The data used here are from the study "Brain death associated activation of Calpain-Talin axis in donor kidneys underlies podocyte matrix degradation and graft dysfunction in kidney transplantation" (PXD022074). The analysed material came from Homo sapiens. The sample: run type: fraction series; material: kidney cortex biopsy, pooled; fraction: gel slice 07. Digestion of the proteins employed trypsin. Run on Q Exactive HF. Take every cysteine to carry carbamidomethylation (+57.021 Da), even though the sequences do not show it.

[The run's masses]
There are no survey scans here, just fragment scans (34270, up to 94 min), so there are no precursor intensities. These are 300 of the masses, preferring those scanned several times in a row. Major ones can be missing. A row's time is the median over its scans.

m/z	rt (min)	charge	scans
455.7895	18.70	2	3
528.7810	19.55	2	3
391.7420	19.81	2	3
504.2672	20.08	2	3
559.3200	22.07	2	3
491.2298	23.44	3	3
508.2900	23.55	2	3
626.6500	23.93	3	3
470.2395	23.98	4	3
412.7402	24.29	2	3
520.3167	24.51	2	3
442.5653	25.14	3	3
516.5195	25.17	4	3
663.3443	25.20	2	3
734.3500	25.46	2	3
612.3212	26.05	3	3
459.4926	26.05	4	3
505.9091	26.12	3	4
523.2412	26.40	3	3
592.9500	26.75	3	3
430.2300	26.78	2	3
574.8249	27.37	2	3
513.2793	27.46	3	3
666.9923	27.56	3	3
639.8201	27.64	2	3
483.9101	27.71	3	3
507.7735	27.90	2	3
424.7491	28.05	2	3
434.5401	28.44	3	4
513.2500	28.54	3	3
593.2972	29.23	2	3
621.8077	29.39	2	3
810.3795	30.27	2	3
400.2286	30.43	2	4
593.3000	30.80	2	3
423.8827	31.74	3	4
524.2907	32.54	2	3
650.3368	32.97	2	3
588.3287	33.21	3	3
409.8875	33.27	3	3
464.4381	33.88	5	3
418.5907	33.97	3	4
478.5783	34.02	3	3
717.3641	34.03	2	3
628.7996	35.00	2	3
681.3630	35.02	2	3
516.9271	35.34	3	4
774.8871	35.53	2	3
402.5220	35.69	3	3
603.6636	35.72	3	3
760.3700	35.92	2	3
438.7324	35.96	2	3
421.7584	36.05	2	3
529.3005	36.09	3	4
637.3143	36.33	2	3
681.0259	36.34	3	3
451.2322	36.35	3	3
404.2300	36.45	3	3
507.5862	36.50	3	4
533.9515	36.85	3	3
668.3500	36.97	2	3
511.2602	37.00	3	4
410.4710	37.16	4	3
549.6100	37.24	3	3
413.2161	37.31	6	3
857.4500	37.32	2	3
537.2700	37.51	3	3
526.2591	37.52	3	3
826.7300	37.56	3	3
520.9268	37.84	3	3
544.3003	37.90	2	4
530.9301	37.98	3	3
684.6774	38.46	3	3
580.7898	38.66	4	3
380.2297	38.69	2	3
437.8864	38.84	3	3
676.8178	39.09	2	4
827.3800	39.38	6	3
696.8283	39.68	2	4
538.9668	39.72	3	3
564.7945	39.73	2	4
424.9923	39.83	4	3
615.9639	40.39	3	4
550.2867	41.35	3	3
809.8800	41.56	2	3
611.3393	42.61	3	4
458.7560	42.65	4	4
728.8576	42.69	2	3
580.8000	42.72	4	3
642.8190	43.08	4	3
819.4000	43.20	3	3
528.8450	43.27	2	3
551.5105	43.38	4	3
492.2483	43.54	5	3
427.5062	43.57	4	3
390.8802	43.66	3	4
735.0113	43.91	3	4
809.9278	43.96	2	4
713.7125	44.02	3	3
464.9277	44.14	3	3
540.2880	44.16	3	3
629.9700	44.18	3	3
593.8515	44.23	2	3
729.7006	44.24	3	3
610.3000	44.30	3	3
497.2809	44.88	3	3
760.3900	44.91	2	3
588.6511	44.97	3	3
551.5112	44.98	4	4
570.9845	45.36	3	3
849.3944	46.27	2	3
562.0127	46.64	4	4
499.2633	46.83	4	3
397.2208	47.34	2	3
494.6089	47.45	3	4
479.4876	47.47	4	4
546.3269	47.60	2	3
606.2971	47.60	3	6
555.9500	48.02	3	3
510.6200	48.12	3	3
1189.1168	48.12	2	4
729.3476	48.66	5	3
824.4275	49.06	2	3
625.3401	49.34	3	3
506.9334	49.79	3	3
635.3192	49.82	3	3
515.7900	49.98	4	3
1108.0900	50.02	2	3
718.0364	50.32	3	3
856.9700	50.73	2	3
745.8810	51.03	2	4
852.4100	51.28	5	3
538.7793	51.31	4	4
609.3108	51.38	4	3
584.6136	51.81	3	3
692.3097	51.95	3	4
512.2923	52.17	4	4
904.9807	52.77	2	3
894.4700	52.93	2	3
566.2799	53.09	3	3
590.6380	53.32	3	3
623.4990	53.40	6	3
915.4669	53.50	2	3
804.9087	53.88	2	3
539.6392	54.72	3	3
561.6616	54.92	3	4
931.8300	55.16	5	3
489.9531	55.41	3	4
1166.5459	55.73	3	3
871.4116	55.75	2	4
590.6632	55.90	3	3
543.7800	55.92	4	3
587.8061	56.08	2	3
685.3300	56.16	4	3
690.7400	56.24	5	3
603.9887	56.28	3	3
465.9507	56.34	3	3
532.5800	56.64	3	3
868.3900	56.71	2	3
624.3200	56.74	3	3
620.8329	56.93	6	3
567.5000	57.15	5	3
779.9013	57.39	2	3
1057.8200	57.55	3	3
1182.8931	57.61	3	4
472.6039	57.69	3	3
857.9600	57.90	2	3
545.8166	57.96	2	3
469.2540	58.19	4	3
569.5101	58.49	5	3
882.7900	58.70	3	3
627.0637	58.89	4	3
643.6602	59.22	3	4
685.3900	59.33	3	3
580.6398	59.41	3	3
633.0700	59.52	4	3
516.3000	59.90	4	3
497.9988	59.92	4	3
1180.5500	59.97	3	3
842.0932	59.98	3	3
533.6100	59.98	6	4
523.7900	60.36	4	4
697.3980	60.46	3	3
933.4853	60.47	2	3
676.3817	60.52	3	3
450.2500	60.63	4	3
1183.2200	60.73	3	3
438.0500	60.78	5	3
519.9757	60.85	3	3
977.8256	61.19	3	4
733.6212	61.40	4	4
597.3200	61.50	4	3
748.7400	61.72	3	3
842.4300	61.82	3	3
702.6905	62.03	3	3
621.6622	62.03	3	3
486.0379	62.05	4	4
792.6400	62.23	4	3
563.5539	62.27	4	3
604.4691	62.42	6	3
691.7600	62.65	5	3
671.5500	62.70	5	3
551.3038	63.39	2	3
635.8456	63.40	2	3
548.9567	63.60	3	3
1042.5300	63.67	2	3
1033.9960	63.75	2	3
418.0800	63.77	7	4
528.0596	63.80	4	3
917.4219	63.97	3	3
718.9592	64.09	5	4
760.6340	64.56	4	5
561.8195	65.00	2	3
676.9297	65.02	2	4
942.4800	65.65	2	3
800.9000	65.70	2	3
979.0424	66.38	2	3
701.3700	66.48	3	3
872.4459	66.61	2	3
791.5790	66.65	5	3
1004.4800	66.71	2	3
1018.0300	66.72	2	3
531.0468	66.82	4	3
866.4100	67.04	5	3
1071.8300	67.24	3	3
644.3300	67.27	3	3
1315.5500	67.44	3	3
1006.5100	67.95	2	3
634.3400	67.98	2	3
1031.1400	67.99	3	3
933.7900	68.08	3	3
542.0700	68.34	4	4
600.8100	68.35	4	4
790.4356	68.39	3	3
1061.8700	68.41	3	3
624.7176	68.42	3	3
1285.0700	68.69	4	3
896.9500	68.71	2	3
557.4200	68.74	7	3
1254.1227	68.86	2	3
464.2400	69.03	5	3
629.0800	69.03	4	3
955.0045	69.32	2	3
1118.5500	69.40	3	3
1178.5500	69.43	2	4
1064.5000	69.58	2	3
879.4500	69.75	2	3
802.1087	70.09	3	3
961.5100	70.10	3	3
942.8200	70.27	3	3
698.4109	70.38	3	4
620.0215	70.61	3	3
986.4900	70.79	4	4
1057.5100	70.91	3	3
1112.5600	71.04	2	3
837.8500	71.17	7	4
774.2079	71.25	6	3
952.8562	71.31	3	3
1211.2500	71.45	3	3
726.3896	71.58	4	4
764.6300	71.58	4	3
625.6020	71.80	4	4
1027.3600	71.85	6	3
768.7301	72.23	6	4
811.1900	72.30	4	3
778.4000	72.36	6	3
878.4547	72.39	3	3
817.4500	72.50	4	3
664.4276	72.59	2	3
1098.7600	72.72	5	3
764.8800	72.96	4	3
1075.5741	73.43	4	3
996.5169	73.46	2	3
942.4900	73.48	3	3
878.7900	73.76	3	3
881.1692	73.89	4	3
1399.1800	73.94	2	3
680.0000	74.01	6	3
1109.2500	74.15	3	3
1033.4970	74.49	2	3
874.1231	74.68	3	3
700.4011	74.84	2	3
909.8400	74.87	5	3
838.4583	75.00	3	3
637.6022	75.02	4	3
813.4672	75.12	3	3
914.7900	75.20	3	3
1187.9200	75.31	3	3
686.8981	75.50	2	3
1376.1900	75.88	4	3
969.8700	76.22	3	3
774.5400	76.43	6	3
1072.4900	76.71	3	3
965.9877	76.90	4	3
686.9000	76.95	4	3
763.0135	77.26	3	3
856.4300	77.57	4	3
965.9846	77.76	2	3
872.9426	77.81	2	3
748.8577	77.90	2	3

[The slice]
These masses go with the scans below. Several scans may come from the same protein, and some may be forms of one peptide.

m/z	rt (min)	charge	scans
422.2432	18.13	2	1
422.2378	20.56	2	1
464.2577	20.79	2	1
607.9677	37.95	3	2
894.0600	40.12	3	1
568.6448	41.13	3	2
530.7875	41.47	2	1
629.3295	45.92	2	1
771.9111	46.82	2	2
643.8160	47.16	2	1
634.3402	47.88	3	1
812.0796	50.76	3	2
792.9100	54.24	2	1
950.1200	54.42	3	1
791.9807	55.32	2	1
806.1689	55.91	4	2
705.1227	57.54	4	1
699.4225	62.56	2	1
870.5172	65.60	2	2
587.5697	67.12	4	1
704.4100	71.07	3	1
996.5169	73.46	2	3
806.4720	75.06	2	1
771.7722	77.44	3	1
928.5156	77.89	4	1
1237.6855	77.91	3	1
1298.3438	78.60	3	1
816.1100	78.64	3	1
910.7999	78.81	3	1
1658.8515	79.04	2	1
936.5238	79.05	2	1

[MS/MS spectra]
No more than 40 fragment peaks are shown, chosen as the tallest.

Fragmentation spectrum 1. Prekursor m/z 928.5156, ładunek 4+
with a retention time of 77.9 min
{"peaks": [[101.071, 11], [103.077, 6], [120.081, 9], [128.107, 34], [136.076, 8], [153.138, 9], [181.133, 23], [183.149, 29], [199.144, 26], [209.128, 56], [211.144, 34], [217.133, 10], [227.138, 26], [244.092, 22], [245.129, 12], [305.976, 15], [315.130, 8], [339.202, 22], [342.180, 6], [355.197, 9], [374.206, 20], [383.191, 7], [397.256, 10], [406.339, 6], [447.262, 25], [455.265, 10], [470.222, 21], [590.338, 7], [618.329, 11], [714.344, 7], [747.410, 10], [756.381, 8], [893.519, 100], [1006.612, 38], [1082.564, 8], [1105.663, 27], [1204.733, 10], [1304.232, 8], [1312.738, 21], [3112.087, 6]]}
Interpreted peaks:
- y3, 397.256
- y8, 893.519
- y8++, 447.262
- y9, 1006.612
- y10, 1105.663
- y11, 1204.733
- y24++, 1312.738
- b2, 227.138
- b3, 355.197
- b4, 470.222
- b6, 714.344
- y24-NH3++, 1304.232
- b2-H2O, 209.128
- a1, 128.107
- a2, 199.144
- PL-CO internal, 183.149
- PL internal, 211.144
- PF-CO internal, 217.133
- QD internal, 244.092
- PF internal, 245.129
- AQD internal, 315.130
- PLQ internal, 339.202
- PFP internal, 342.180
- PLY internal, 374.206
- PGEV internal, 383.191
- PFPL internal, 455.265
- PFPLY internal, 618.329
- imm. Q, 101.071
- imm. F, 120.081
- imm. Y, 136.076
Sequence: (ac)-LAQDPFPLYPGEVLEKDITPLQVVLPNTALHLK, doubtful, 35% / anything else, leaning, 65%
From: Major vault protein (MVP, Q14764), if the peptide is right

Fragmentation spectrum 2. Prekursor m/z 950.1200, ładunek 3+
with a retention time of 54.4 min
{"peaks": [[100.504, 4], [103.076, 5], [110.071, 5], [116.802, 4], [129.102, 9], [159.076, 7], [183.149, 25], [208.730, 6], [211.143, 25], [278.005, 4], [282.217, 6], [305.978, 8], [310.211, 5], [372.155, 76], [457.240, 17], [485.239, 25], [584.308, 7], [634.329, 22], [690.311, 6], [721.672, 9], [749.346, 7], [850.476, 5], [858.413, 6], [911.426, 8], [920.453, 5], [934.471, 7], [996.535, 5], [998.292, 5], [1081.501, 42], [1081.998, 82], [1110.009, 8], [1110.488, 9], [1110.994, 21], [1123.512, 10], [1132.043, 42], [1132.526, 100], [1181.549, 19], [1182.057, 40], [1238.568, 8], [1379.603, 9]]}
Interpreted peaks:
- y16++, 911.426
- y21-NH3++, 1181.549
- y21-NH3++ M+1, 1182.057
Sequence: MPKLSQVNESDADDEDNYGARLKPR, doubtful, 20% / SQREMEEKYIVSAWYNM(ox)GMTLHK isolated at M+1, doubtful, 15% / anything else, leaning, 65%
Another sequence also explains some of the peaks.

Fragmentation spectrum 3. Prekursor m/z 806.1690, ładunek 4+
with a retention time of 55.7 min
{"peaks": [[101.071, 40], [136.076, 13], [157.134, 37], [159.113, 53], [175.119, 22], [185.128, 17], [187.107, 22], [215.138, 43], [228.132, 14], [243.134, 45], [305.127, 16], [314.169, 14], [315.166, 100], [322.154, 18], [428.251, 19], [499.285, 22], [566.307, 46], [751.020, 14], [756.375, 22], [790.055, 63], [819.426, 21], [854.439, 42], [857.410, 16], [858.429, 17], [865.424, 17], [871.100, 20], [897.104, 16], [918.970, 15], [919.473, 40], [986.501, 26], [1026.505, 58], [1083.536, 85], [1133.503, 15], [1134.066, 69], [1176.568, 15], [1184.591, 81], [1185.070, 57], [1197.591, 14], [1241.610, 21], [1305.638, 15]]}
Interpreted peaks:
- y1, 175.119
- y15++, 854.439
- y16++, 918.970
- y18++, 1026.505
- y19++, 1083.536
- y20++, 1134.066
- y20+++, 756.375
- y21++, 1184.591
- y21+++, 790.055
- y23++, 1305.638
- b2, 187.107
- b3, 315.166
- b4, 428.251
- b5, 499.285
- b18-H2O++, 919.473
- a2, 159.113
- LA-CO internal, 157.134
- LA internal, 185.128
- IT internal, 215.138
- VQ internal, 228.132
- IE internal, 243.134
- AIE internal, 314.169
- imm. Q, 101.071
Sequence: SVQLAIEITTNSQEAAAKHEAQRLEQEAR, fairly confident, 90%
From: Major vault protein (MVP, Q14764)

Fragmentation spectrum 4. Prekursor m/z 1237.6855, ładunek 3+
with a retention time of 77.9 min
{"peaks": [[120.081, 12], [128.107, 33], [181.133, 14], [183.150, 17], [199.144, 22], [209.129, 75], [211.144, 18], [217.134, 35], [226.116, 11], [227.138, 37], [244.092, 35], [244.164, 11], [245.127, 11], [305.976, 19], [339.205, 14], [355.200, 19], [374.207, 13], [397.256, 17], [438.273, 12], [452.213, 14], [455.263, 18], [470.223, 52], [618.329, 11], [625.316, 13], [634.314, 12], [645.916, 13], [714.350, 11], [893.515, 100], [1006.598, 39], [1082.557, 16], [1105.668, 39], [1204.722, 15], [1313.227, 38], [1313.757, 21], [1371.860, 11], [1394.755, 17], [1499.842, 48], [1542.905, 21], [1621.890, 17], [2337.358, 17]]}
Interpreted peaks:
- y3, 397.256
- y8, 893.515
- y9, 1006.598
- y10, 1105.668
- y11, 1204.722
- b2, 227.138
- b3, 355.200
- b4, 470.223
- b6, 714.350
- b2-H2O, 209.129
- b4-H2O, 452.213
- a1, 128.107
- a2, 199.144
- PL-CO internal, 183.150
- PL internal, 211.144
- PF-CO internal, 217.134
- QD internal, 244.092
- PF internal, 245.127
- PLY internal, 374.207
- PLQV internal, 438.273
- PFPL internal, 455.263
- PFPLY internal, 618.329
- PGEVLE internal, 625.316
- imm. F, 120.081
Sequence: (ac)-LAQDPFPLYPGEVLEKDITPLQVVLPNTALHLK, tentative, 40% / anything else, tentative, 60%
From: Major vault protein (MVP, Q14764), if the peptide is right

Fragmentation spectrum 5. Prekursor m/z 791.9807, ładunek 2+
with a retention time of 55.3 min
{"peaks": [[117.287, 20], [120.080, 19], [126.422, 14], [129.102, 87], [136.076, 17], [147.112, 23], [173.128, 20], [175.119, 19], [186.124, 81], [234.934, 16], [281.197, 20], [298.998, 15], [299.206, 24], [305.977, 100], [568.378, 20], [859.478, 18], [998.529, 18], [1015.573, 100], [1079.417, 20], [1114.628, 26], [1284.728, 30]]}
Interpreted peaks:
- y1, 147.112
- y8, 859.478
- y10, 1015.573
- y11, 1114.628
- y13, 1284.728
- b2, 186.124
- b3, 299.206
- b6, 568.378
- y1-H2O, 129.102
- y10-NH3, 998.529
- b3-H2O, 281.197
Sequence: GKLGLVGVNLTLDGVK, fairly confident, 90%
From: ATP-citrate synthase (ACLY, P53396)

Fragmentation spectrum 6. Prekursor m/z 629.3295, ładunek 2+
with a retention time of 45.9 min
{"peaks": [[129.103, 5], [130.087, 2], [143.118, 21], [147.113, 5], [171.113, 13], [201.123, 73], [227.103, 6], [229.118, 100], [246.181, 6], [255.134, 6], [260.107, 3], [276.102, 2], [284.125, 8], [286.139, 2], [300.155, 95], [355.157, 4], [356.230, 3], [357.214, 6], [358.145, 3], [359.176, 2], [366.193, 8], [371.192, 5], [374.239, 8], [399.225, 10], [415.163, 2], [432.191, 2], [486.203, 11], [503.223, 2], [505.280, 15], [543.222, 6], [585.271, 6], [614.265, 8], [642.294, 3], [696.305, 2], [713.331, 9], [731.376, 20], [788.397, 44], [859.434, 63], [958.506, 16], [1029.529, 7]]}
Interpreted peaks:
- y1, 147.113
- y2, 246.181
- y3, 374.239
- y4, 505.280
- y6, 731.376
- y6++, 366.193
- y7, 788.397
- y8, 859.434
- y9, 958.506
- b2, 229.118
- b3, 300.155
- b4, 399.225
- y1-H2O, 129.103
- y1-NH3, 130.087
- y3-H2O, 356.230
- y3-NH3, 357.214
- a2, 201.123
- AV-CO internal, 143.118
- AV internal, 171.113
- PE internal, 227.103
- MQ internal, 260.107
- GPE internal, 284.125
- PEM internal, 358.145
- MQV internal, 359.176
- GPEM internal, 415.163
- PEMQ internal, 486.203
- PEMQV internal, 585.271
Sequence: DLAVAGPEMQVK, confident, 99%
From: Major vault protein (MVP, Q14764)

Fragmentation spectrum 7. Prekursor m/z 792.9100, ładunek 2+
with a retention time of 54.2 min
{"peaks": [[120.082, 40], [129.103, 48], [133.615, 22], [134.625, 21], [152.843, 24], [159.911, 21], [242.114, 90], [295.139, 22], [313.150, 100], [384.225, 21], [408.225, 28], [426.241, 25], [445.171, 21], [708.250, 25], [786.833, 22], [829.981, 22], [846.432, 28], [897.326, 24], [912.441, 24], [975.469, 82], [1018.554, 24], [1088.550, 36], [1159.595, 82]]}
Interpreted peaks:
- y7, 846.432
- y8, 975.469
- y9, 1088.550
- y10, 1159.595
- b2, 242.114
- b3, 313.150
- b3-H2O, 295.139
- b4-H2O, 408.225
- QALA internal, 384.225
Sequence: (ac)-AQALAIETEAELQR, doubtful, 35% / anything else, leaning, 65%
From: Major vault protein (MVP, Q14764), if the peptide is right

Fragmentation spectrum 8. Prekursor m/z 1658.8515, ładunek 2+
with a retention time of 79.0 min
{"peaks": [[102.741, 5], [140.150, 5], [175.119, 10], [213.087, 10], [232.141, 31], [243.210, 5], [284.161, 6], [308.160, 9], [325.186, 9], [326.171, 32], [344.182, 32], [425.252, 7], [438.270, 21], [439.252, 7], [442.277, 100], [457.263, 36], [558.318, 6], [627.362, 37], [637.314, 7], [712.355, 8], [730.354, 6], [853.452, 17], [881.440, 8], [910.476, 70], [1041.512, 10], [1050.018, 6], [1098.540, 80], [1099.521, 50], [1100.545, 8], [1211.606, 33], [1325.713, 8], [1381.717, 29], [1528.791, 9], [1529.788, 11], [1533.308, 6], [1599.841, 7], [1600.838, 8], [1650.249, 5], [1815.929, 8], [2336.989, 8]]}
Interpreted peaks:
- y1, 175.119
- y2, 232.141
- y4, 442.277
- y6, 627.362
- y8, 853.452
- y9, 910.476
- y10, 1041.512
- y11, 1098.540
- y12, 1211.606
- y14, 1381.717
- y15, 1528.791
- y16, 1599.841
- b3, 344.182
- b4, 457.263
- b5, 558.318
- b7, 730.354
- y4-NH3, 425.252
- b2-H2O, 213.087
- b3-H2O, 326.171
- b4-H2O, 439.252
- b7-H2O, 712.355
- PIN internal, 325.186
- PINL internal, 438.270
- y15 M+1, 1529.788
- y16 M+1, 1600.838
Sequence: (ac)-STLITDGSTPINLFNTAFGLLGMGPEGQPLGR, fairly confident, 90%
From: Major vault protein (MVP, Q14764)

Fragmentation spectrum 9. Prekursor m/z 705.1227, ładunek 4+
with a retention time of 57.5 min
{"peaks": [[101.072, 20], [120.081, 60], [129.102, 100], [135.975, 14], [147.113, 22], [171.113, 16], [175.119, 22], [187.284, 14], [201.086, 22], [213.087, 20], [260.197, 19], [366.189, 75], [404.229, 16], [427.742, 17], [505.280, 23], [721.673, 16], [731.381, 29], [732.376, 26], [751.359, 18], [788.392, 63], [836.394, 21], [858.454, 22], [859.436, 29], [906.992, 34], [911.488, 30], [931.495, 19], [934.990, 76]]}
Compared with scan 6, this peptide measures about 1559.82 Da heavier. The peaks in common include that scan's y1, y4, y6, y6++, y7 and y8.
Interpreted peaks:
- y1, 147.113
- y4, 505.280
- y6, 731.381
- y6++, 366.189
- y7, 788.392
- y8, 859.436
- y18++, 934.990
- b3, 404.229
- b7, 836.394
- y1-H2O, 129.102
- IG internal, 171.113
- EA internal, 201.086
- imm. Q, 101.072
- imm. F, 120.081
Sequence: FKQMTEAIGPSTIRDLAVAGPEMQVK, fairly confident, 90%
From: Major vault protein (MVP, Q14764)

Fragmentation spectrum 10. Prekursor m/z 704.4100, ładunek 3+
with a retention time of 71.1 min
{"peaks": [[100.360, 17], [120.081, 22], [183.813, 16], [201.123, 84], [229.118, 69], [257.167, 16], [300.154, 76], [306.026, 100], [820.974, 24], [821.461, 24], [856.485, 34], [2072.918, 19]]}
Interpreted peaks:
- y15++, 820.974
- y16++, 856.485
- b2, 229.118
- b3, 300.154
- a2, 201.123
Sequence: DLAVAGPEMQVKLLQSLGLK isolated at M+1, tentative, 60% / anything else, tentative, 40%
From: Major vault protein (MVP, Q14764), if the peptide is right

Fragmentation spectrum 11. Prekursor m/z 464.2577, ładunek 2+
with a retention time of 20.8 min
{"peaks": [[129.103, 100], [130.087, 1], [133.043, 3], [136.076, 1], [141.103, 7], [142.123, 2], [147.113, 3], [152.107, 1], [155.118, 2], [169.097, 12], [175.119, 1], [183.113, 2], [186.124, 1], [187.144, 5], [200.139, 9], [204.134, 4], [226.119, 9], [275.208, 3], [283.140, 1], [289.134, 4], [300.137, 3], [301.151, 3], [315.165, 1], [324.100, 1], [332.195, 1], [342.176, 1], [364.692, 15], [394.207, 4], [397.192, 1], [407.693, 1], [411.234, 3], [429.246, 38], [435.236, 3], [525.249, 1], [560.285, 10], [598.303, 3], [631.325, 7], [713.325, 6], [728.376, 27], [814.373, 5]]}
Interpreted peaks:
- y1, 147.113
- y2, 204.134
- y3, 332.195
- y4, 429.246
- y5, 560.285
- y6, 631.325
- y7, 728.376
- y7++, 364.692
- b2, 200.139
- y1-H2O, 129.103
- y1-NH3, 130.087
- y2-H2O, 186.124
- y3-NH3, 315.165
- y4-H2O, 411.234
- b2-NH3, 183.113
- PQG internal, 283.140
- PAM internal, 300.137
- PAMP internal, 397.192
- PAMPQ internal, 525.249
Sequence: AKPAMPQGK, confident, 99%
From: a variant or close relative of ATP-citrate synthase (ACLY, P53396)

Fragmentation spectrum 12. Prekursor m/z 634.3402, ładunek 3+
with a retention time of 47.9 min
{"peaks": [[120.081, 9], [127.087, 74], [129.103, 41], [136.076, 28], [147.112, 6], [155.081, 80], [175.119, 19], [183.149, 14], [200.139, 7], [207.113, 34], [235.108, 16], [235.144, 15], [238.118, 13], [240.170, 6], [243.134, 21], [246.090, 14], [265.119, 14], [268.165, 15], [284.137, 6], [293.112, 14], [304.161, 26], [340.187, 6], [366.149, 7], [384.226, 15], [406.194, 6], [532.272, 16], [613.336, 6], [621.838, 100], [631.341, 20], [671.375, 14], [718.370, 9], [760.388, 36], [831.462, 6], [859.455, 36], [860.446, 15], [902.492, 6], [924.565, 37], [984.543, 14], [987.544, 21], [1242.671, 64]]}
Interpreted peaks:
- y1, 175.119
- y2, 304.161
- y4, 532.272
- y5, 631.341
- y6, 760.388
- y7, 859.455
- y8, 987.544
- y11, 1242.671
- y11++, 621.838
- y12++, 671.375
- b2, 155.081
- b3, 268.165
- y5-H2O, 613.336
- a2, 127.087
- a3, 240.170
- AK internal, 200.139
- LE internal, 243.134
- EY-CO internal, 265.119
- EY internal, 293.112
- PLE internal, 340.187
- PSAK internal, 384.226
- LEY internal, 406.194
- imm. Y, 136.076
Sequence: GPLEYVPSAKVEVVEER, confident, 99%
From: Major vault protein (MVP, Q14764)

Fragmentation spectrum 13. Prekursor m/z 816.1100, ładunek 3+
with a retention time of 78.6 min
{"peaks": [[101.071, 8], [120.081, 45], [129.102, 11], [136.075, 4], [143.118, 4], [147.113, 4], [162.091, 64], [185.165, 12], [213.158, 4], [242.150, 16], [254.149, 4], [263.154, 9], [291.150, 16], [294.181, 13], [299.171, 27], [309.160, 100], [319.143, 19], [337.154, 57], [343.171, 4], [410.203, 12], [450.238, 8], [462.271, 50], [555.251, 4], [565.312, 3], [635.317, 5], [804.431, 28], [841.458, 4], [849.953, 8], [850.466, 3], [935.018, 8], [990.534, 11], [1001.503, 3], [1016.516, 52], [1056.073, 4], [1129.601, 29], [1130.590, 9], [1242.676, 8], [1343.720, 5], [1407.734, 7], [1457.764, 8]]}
Interpreted peaks:
- y1, 147.113
- y2, 294.181
- y4, 462.271
- y7, 804.431
- y9, 1016.516
- y10, 1129.601
- y10++, 565.312
- y11, 1242.676
- y12, 1343.720
- y13, 1457.764
- y15++, 849.953
- y17++, 935.018
- b2, 337.154
- b3, 450.238
- b5, 635.317
- y1-H2O, 129.102
- y15-NH3++, 841.458
- y18-NH3++, 990.534
- b2-H2O, 319.143
- a1, 162.091
- a2, 309.160
- LQ internal, 242.150
- LQG internal, 299.171
- DAR internal, 343.171
- PDARD internal, 555.251
- imm. Q, 101.071
- imm. F, 120.081
Sequence: (ac)-FFLQGIQLNTILPDARDPAFK, fairly confident, 85% / anything else, doubtful, 15%
From: Lysosome-associated membrane glycoprotein 1 (LAMP1, P11279)

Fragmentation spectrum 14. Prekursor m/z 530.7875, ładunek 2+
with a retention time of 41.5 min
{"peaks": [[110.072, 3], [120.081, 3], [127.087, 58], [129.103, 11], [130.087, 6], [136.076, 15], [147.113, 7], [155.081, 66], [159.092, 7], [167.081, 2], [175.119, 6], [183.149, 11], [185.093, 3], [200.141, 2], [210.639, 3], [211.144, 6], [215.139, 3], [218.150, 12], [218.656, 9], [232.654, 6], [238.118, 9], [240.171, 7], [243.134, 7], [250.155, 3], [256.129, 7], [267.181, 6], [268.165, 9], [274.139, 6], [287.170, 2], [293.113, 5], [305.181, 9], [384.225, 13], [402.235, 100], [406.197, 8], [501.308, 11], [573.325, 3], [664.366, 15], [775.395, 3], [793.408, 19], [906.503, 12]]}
Relative to scan 12, the neutral mass is about 840.44 Da lighter. Shared peaks include that scan's b2 and b3. Shifted by that mass: scan 12's y11 to 402.235 (y4 here).
Interpreted peaks:
- y1, 147.113
- y2, 218.150
- y3, 305.181
- y4, 402.235
- y5, 501.308
- y6, 664.366
- y7, 793.408
- b2, 155.081
- b3, 268.165
- y1-H2O, 129.103
- y1-NH3, 130.087
- y2-H2O, 200.141
- y3-H2O, 287.170
- y4-H2O, 384.225
- y7-H2O, 775.395
- b3-H2O, 250.155
- a2, 127.087
- a3, 240.171
- PS-H2O internal, 167.081
- PL-CO internal, 183.149
- PS internal, 185.093
- PL internal, 211.144
- LE-CO internal, 215.139
- PSA-H2O internal, 238.118
- LE internal, 243.134
- PSA internal, 256.129
- EY internal, 293.113
- LEY internal, 406.197
- imm. Y, 136.076
Sequence: GPLEYVPSAK, confident, 99%
From: Major vault protein (MVP, Q14764)

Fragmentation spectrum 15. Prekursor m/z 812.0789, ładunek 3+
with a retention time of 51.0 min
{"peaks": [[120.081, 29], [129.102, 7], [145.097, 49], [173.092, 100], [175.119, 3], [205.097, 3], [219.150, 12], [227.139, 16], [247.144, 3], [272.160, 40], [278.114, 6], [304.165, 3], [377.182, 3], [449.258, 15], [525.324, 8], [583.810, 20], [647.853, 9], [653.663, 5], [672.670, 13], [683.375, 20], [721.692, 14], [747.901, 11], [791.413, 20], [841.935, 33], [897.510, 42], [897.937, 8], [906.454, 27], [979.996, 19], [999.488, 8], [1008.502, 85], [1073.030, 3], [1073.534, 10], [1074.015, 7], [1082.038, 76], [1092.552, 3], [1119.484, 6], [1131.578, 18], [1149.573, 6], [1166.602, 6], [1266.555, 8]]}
Interpreted peaks:
- y1, 175.119
- y4, 525.324
- y8, 897.510
- y8++, 449.258
- y11, 1166.602
- y11++, 583.810
- y12++, 647.853
- y13++, 683.375
- y14++, 747.901
- y15++, 791.413
- y16++, 841.935
- y17++, 906.454
- y18++, 979.996
- y19++, 1008.502
- y20+++, 721.692
- y21++, 1131.578
- b2, 173.092
- b3, 272.160
- b21++, 1082.038
- y10-NH3, 1092.552
- y11-NH3, 1149.573
- y17-NH3++, 897.937
- y19-H2O++, 999.488
- b21-H2O++, 1073.030
- a2, 145.097
- FG internal, 205.097
- VF-CO internal, 219.150
- VF internal, 247.144
- VFG internal, 304.165
- imm. F, 120.081
Sequence: TAVFGFETSEAKGPDGMALPRPR, confident, 99%
From: Major vault protein (MVP, Q14764)

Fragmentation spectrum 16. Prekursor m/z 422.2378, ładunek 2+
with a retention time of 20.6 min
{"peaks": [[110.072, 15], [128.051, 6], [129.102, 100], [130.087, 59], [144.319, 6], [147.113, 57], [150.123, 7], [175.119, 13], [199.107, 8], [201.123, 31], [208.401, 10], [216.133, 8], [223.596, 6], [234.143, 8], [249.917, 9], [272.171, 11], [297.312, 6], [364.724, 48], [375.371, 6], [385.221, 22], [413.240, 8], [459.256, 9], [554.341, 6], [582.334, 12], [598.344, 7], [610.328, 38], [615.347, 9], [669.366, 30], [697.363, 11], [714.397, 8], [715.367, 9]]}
Interpreted peaks:
- y1, 147.113
- y2, 234.143
- y5, 459.256
- y6, 615.347
- y7++, 364.724
- b3, 385.221
- b6, 610.328
- b7, 697.363
- y1-H2O, 129.102
- y1-NH3, 130.087
- y2-H2O, 216.133
- a2, 201.123
- a6, 582.334
- a7, 669.366
Sequence: DLRPAGSK, leaning, 80% / anything else, doubtful, 20%
From: Very-long-chain enoyl-CoA reductase (TECR, Q9NZ01), if the peptide is right

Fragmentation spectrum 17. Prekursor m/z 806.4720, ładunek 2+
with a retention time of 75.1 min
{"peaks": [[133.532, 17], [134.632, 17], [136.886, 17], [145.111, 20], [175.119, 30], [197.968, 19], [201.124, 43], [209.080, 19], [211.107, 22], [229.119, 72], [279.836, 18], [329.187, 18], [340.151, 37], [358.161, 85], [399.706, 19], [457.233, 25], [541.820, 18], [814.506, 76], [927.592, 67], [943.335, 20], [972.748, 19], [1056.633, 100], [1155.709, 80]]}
Interpreted peaks:
- y1, 175.119
- y7, 814.506
- y8, 927.592
- y9, 1056.633
- y10, 1155.709
- b2, 229.119
- b3, 358.161
- b4, 457.233
- b2-H2O, 211.107
- b3-H2O, 340.151
- a2, 201.124
Sequence: EVEVVEIIQATIIR, confident, 99%
From: Major vault protein (MVP, Q14764)

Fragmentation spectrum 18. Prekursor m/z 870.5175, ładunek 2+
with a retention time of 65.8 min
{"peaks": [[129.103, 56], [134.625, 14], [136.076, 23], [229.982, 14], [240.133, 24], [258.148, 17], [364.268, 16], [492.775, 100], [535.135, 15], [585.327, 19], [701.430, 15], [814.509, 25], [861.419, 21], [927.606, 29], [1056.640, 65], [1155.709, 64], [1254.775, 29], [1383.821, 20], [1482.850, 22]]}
Relative to scan 17, this peptide measures about 128.09 Da heavier. Recurring here: scan 17's y7, y8, y9 and y10. Moved by the same mass: scan 17's b4 to 585.327 (b5 here).
Interpreted peaks:
- y6, 701.430
- y7, 814.509
- y8, 927.606
- y9, 1056.640
- y10, 1155.709
- y11, 1254.775
- y12, 1383.821
- b2, 258.148
- b5, 585.327
- b2-H2O, 240.133
Sequence: KEVEVVEIIQATIIR, confident, 99%
From: Major vault protein (MVP, Q14764)

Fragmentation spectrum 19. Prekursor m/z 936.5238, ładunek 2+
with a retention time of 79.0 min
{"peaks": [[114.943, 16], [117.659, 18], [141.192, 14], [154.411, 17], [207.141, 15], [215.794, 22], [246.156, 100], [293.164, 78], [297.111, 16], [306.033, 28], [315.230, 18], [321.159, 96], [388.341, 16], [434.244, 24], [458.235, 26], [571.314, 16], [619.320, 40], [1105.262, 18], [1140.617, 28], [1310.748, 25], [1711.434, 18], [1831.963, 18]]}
Interpreted peaks:
- y2, 246.156
- y4, 458.235
- y5, 571.314
- y10, 1140.617
- y12, 1310.748
- b2, 321.159
- b3, 434.244
- b5, 619.320
- a2, 293.164
Sequence: (+26)-FFLQGIQLNTILPDAR, fairly confident, 85% / anything else, doubtful, 15%
From: Lysosome-associated membrane glycoprotein 1 (LAMP1, P11279)

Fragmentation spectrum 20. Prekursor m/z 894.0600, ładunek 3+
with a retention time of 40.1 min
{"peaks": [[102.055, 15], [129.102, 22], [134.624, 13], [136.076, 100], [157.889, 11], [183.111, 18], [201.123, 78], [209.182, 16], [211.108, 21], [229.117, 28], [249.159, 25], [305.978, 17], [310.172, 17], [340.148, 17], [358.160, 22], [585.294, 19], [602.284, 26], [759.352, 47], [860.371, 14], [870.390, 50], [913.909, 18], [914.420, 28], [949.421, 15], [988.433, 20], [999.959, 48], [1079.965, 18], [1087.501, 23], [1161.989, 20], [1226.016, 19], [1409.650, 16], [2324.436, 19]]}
Interpreted peaks:
- y2, 310.172
- y5, 585.294
- y12, 1409.650
- y15++, 870.390
- y16++, 913.909
- y17++, 949.421
- y18++, 999.959
- y19++, 1079.965
- y21++, 1226.016
- b2, 229.117
- b3, 358.160
- y1-H2O, 129.102
- b2-H2O, 211.108
- b3-H2O, 340.148
- a1, 102.055
- a2, 201.123
- imm. Y, 136.076
Sequence: EVEYCTASGSWNDRQPVDSTSYK isolated at M+1, fairly confident, 90%
From: Receptor-type tyrosine-protein phosphatase mu (PTPRM, P28827)

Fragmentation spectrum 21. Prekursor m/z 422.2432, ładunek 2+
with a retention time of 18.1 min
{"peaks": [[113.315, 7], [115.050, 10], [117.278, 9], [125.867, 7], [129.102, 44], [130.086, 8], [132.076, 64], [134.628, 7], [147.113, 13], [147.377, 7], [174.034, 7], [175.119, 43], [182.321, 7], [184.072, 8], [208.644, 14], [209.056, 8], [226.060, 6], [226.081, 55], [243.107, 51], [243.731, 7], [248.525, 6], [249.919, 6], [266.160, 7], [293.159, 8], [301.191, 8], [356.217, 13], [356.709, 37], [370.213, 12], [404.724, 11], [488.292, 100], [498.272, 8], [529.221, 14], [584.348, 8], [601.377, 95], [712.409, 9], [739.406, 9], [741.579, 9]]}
Interpreted peaks:
- y1, 175.119
- y4, 488.292
- y5, 601.377
- y5++, 301.191
- b2, 243.107
- y5-NH3, 584.348
- y6-NH3, 712.409
- y6-NH3++, 356.709
- b2-NH3, 226.081
Sequence: NQLGQKR, fairly confident, 85% / anything else, doubtful, 15%
From: Major vault protein (MVP, Q14764)

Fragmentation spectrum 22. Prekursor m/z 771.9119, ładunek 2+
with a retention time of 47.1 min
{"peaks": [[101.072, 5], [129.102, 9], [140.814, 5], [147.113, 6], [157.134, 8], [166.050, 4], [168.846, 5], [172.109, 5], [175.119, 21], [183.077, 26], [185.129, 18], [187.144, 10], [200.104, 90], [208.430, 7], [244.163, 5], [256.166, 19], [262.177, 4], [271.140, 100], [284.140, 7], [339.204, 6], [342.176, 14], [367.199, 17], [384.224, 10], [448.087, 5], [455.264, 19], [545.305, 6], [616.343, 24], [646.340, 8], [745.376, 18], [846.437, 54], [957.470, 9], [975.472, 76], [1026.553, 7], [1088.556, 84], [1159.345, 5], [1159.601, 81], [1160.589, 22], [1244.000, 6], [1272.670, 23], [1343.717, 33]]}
Interpreted peaks:
- y1, 175.119
- y4, 545.305
- y5, 616.343
- y6, 745.376
- y7, 846.437
- y8, 975.472
- y9, 1088.556
- y10, 1159.601
- y11, 1272.670
- y12, 1343.717
- b2, 200.104
- b3, 271.140
- b4, 384.224
- b5, 455.264
- y8-H2O, 957.470
- b2-NH3, 183.077
- b4-NH3, 367.199
- a2, 172.109
- AL-CO internal, 157.134
- AL internal, 185.129
- ALA internal, 256.166
- imm. Q, 101.072
Sequence: AQALAIETEAELQR, confident, 99%
From: Major vault protein (MVP, Q14764)

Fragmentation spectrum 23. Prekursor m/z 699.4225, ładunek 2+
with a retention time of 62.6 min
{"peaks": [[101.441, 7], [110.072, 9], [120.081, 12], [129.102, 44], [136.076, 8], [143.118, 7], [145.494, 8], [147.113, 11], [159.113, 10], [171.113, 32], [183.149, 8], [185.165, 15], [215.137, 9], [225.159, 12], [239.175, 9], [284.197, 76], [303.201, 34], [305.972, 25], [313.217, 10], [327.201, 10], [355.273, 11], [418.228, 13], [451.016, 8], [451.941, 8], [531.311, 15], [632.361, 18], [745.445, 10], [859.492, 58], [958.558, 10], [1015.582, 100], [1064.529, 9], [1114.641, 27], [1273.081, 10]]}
Against scan 5, the neutral mass is about 185.12 Da lighter. Recurring here: scan 5's y1, y8, y10 and y11.
Interpreted peaks:
- y1, 147.113
- y3, 303.201
- y4, 418.228
- y5, 531.311
- y6, 632.361
- y7, 745.445
- y8, 859.492
- y9, 958.558
- y10, 1015.582
- y11, 1114.641
- b2, 171.113
- b3, 284.197
- y1-H2O, 129.102
- a2, 143.118
- LT internal, 215.137
- VNL internal, 327.201
Sequence: LGLVGVNLTLDGVK, confident, 99%
From: ATP-citrate synthase (ACLY, P53396)

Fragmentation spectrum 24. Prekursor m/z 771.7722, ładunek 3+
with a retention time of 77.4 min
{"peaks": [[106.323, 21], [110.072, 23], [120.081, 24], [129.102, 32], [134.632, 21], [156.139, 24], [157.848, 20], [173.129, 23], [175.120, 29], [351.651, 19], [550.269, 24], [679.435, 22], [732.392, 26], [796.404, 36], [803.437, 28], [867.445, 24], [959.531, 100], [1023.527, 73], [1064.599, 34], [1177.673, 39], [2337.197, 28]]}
Interpreted peaks:
- y1, 175.120
- y4, 550.269
- y6, 796.404
- y7, 867.445
- y9, 1023.527
- b10, 1064.599
- b11, 1177.673
- y9-CH4SO, 959.531
- imm. F, 120.081
Sequence: KPNLILNVDGLIGVAFVDM(ox)LR, fairly confident, 90%
From: ATP-citrate synthase (ACLY, P53396)

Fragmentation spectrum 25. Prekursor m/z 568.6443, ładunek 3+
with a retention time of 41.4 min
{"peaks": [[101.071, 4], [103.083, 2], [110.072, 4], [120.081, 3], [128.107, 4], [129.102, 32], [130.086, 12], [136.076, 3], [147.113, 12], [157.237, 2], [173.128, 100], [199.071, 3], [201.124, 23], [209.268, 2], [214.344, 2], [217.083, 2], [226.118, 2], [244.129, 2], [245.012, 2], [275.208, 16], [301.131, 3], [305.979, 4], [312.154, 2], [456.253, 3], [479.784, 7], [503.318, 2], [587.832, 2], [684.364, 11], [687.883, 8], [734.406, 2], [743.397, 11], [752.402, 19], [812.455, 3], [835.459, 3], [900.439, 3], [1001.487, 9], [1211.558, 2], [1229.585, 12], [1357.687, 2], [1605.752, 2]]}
Interpreted peaks:
- y1, 147.113
- y2, 275.208
- y4, 503.318
- y8++, 479.784
- y10++, 587.832
- y12++, 687.883
- y13++, 752.402
- b2, 201.124
- y1-H2O, 129.102
- y1-NH3, 130.086
- y13-H2O++, 743.397
- b3-H2O, 312.154
- a2, 173.128
- ES-H2O internal, 199.071
- ES internal, 217.083
- DK internal, 244.129
- DIRA internal, 456.253
Sequence: TVESITDIRADIDKK, confident, 99%
From: Lysosome-associated membrane glycoprotein 1 (LAMP1, P11279)

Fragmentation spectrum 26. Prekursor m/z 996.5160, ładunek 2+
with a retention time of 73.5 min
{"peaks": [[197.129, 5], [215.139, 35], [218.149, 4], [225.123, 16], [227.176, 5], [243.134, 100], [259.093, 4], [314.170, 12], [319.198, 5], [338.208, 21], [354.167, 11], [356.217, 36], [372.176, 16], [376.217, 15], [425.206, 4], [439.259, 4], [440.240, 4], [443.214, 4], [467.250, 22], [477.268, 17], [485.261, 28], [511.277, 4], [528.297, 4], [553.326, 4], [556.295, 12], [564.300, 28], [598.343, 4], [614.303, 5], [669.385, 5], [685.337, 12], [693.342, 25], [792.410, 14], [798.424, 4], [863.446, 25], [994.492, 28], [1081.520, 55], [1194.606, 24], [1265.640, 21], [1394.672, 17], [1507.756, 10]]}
Interpreted peaks:
- y2, 218.149
- y3, 319.198
- y4, 376.217
- y5, 477.268
- y6, 564.300
- y7, 693.342
- y8, 792.410
- y9, 863.446
- y10, 994.492
- y11, 1081.520
- y12, 1194.606
- y13, 1265.640
- y14, 1394.672
- y15, 1507.756
- b2, 243.134
- b3, 356.217
- b4, 485.261
- b5, 598.343
- b7, 798.424
- b2-H2O, 225.123
- b3-H2O, 338.208
- b4-H2O, 467.250
- a2, 215.139
- LL internal, 227.176
- LEA internal, 314.170
- ELE-H2O internal, 354.167
- ELE internal, 372.176
- ELEA internal, 443.214
Sequence: ELLELEALSMAVESTGTAK, confident, 99%
From: Major vault protein (MVP, Q14764)

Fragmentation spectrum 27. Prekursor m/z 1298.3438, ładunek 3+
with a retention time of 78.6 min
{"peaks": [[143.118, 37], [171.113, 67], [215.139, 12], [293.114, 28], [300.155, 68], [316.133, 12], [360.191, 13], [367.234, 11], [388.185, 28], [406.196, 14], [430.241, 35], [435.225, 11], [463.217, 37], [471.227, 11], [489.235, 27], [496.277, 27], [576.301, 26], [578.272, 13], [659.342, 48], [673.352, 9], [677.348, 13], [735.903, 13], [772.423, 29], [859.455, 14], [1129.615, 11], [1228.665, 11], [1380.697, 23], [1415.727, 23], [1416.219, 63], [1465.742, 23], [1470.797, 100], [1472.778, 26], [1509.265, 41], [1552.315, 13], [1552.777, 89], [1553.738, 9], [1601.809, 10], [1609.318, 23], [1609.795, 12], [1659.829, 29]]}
Interpreted peaks:
- y10, 1129.615
- y13, 1470.797
- y13++, 735.903
- y14, 1601.809
- y22++, 1228.665
- y26++, 1415.727
- y29++, 1552.315
- b2, 171.113
- b3, 300.155
- b4, 463.217
- b5, 576.301
- b6, 677.348
- b6-H2O, 659.342
- b7-H2O, 772.423
- b8-H2O, 859.455
- a2, 143.118
- a4, 435.225
- LT internal, 215.139
- EY internal, 293.114
- EYL-H2O internal, 388.185
- EYL internal, 406.196
- y26++ M+1, 1416.219
Sequence: AVEYLTLSSVASTDVLATVLEEMPPFPERESSILAK, fairly confident, 90%
From: AP-2 complex subunit alpha-1 (AP2A1, O95782)

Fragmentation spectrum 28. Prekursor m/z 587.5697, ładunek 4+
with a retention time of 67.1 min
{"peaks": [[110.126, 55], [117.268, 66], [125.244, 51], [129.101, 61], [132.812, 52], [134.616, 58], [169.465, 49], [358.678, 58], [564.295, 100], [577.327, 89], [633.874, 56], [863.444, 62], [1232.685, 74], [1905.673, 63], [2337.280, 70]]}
Interpreted peaks:
- y6, 564.295
- y9, 863.444
- b10++, 577.327
- b11++, 633.874
- y1-H2O, 129.101
Sequence: ARKELLELEALSMAVESTGTAK, tentative, 60% / anything else, tentative, 40%
From: Major vault protein (MVP, Q14764), if the peptide is right

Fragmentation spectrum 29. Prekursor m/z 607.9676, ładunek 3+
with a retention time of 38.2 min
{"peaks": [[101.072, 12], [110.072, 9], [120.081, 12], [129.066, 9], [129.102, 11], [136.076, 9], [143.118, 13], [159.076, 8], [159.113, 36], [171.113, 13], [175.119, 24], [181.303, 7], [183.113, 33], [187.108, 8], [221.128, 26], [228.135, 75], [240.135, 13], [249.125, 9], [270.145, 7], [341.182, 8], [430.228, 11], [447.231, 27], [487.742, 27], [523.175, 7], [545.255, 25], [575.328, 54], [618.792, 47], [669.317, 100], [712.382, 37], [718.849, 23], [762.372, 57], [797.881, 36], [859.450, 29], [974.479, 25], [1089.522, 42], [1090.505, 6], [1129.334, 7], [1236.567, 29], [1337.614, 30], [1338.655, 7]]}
Interpreted peaks:
- y1, 175.119
- y4, 447.231
- y5, 575.328
- y6, 712.382
- y7, 859.450
- y7++, 430.228
- y8, 974.479
- y8++, 487.742
- y9++, 545.255
- y10, 1236.567
- y10++, 618.792
- y11, 1337.614
- y11++, 669.317
- y12++, 718.849
- y13++, 762.372
- y14++, 797.881
- b2, 129.066
- b3, 228.135
- a2, 101.072
- AV-CO internal, 143.118
- AS internal, 159.076
- SV-CO internal, 159.113
- AV internal, 171.113
- SV internal, 187.108
- TF-CO internal, 221.128
- TF internal, 249.125
- imm. H, 110.072
- imm. F, 120.081
Sequence: GAVASVTFDDFHKNSAR, confident, 99%
From: Major vault protein (MVP, Q14764)

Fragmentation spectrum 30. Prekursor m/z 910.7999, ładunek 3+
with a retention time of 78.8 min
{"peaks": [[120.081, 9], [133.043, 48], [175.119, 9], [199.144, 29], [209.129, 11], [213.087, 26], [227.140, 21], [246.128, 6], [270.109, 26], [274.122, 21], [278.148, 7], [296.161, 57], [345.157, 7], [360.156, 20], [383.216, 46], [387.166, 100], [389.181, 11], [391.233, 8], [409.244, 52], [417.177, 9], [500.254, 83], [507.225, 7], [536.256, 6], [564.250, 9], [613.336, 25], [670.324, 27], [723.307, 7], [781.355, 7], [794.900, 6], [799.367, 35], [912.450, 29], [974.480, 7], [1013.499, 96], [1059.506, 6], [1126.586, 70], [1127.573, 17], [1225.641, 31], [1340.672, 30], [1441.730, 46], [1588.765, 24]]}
Interpreted peaks:
- y1, 175.119
- y3, 383.216
- y6, 670.324
- y7, 799.367
- y8, 912.450
- y9, 1013.499
- y10, 1126.586
- y11, 1225.641
- y12, 1340.672
- y13, 1441.730
- y14, 1588.765
- y14++, 794.900
- y17++, 974.480
- b2, 227.140
- b3, 387.166
- b4, 500.254
- b5, 613.336
- y7-H2O, 781.355
- b2-H2O, 209.129
- a2, 199.144
- PD internal, 213.087
- LC-CO internal, 246.128
- GPD internal, 270.109
- LC internal, 274.122
- PDF internal, 360.156
- GPDF internal, 417.177
- PDFF internal, 507.225
- imm. F, 120.081
- imm. C(cam), 133.043
Sequence: (ac)-ALCLLLGPDFFTDVITIETADHAR, fairly confident, 90%
From: Major vault protein (MVP, Q14764)

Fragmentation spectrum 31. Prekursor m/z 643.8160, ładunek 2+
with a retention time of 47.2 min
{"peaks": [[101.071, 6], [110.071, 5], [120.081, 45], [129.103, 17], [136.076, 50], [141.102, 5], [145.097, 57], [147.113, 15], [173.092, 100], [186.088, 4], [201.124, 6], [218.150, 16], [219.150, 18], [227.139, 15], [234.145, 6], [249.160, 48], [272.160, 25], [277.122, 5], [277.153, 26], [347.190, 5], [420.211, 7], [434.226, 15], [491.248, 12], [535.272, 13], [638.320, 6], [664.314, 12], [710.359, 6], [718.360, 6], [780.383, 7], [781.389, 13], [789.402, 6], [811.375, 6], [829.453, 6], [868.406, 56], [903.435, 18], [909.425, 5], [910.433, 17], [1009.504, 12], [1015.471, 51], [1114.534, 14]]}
Interpreted peaks:
- y1, 147.113
- y2, 218.150
- y3, 347.190
- y4, 434.226
- y5, 535.272
- y6, 664.314
- y7, 811.375
- y8, 868.406
- y9, 1015.471
- y10, 1114.534
- b2, 173.092
- b3, 272.160
- y1-H2O, 129.103
- y2-NH3, 201.124
- a2, 145.097
- imm. F, 120.081
Sequence: TAVFGFETSEAK, confident, 99%
From: Major vault protein (MVP, Q14764)
Further peaks fit a co-eluting peptide: LYVEAAFAGESK (2+, m/z 642.83): y2 234.145, b2 277.153, y4 420.211, y5 491.248, y8 780.383, y9 909.425

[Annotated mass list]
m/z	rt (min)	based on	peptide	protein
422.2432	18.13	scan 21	NQLGQKR	MVP
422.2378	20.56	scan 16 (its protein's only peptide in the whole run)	DLRPAGSK (uncertain)	TECR, if the peptide is right (rests on one peptide)
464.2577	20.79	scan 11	AKPAMPQGK	a variant or close relative of ACLY
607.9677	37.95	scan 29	GAVASVTFDDFHKNSAR	MVP
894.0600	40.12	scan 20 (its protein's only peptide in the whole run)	EVEYCTASGSWNDRQPVDSTSYK isolated at M+1	PTPRM (rests on one peptide)
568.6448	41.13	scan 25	TVESITDIRADIDKK	LAMP1
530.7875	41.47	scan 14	GPLEYVPSAK	MVP
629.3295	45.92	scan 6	DLAVAGPEMQVK	MVP
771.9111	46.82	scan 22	AQALAIETEAELQR	MVP
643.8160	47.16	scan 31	TAVFGFETSEAK	MVP
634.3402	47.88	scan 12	GPLEYVPSAKVEVVEER	MVP
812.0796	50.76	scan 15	TAVFGFETSEAKGPDGMALPRPR	MVP
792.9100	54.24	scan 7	(ac)-AQALAIETEAELQR (only a guess)	MVP, if the peptide is right
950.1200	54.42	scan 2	MPKLSQVNESDADDEDNYGARLKPR (only a guess)	-
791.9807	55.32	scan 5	GKLGLVGVNLTLDGVK	ACLY
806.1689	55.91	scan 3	SVQLAIEITTNSQEAAAKHEAQRLEQEAR	MVP
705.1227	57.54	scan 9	FKQMTEAIGPSTIRDLAVAGPEMQVK	MVP
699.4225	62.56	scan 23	LGLVGVNLTLDGVK	ACLY
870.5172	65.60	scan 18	KEVEVVEIIQATIIR	MVP
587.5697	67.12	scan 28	ARKELLELEALSMAVESTGTAK (uncertain)	MVP, if the peptide is right
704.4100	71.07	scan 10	DLAVAGPEMQVKLLQSLGLK isolated at M+1 (uncertain)	MVP, if the peptide is right
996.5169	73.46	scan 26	ELLELEALSMAVESTGTAK	MVP
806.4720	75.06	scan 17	EVEVVEIIQATIIR	MVP
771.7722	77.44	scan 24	KPNLILNVDGLIGVAFVDM(ox)LR	ACLY
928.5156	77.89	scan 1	(ac)-LAQDPFPLYPGEVLEKDITPLQVVLPNTALHLK (only a guess)	MVP, if the peptide is right
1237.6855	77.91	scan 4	(ac)-LAQDPFPLYPGEVLEKDITPLQVVLPNTALHLK (only a guess)	MVP, if the peptide is right
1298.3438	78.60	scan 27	AVEYLTLSSVASTDVLATVLEEMPPFPERESSILAK	AP2A1
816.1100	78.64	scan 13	(ac)-FFLQGIQLNTILPDARDPAFK	LAMP1
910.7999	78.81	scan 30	(ac)-ALCLLLGPDFFTDVITIETADHAR	MVP
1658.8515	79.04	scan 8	(ac)-STLITDGSTPINLFNTAFGLLGMGPEGQPLGR	MVP
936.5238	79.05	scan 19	(+26)-FFLQGIQLNTILPDAR	LAMP1

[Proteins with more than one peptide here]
- Scans 3, 6, 8, 9, 12, 14, 15, 17, 18, 21, 22, 26, 29, 30 and 31: 15 peptides of Major vault protein (MVP, Q14764). These scans cover residues 155-169, 294-300, 361-377, 513-536, 581-597, 601-623, 657-685, 705-723, 748-761, 795-820 and 829-860 of its 893 residues. Scans 1, 4, 7, 10 and 28 may belong here too.
- Scans 5, 11, 23 and 24: 4 peptides of ATP-citrate synthase (ACLY, P53396) or of its close relatives.
- Scans 13, 19 and 25: 3 peptides of Lysosome-associated membrane glycoprotein 1 (LAMP1, P11279). These scans cover residues 138-152 and 299-319 of its 417 residues.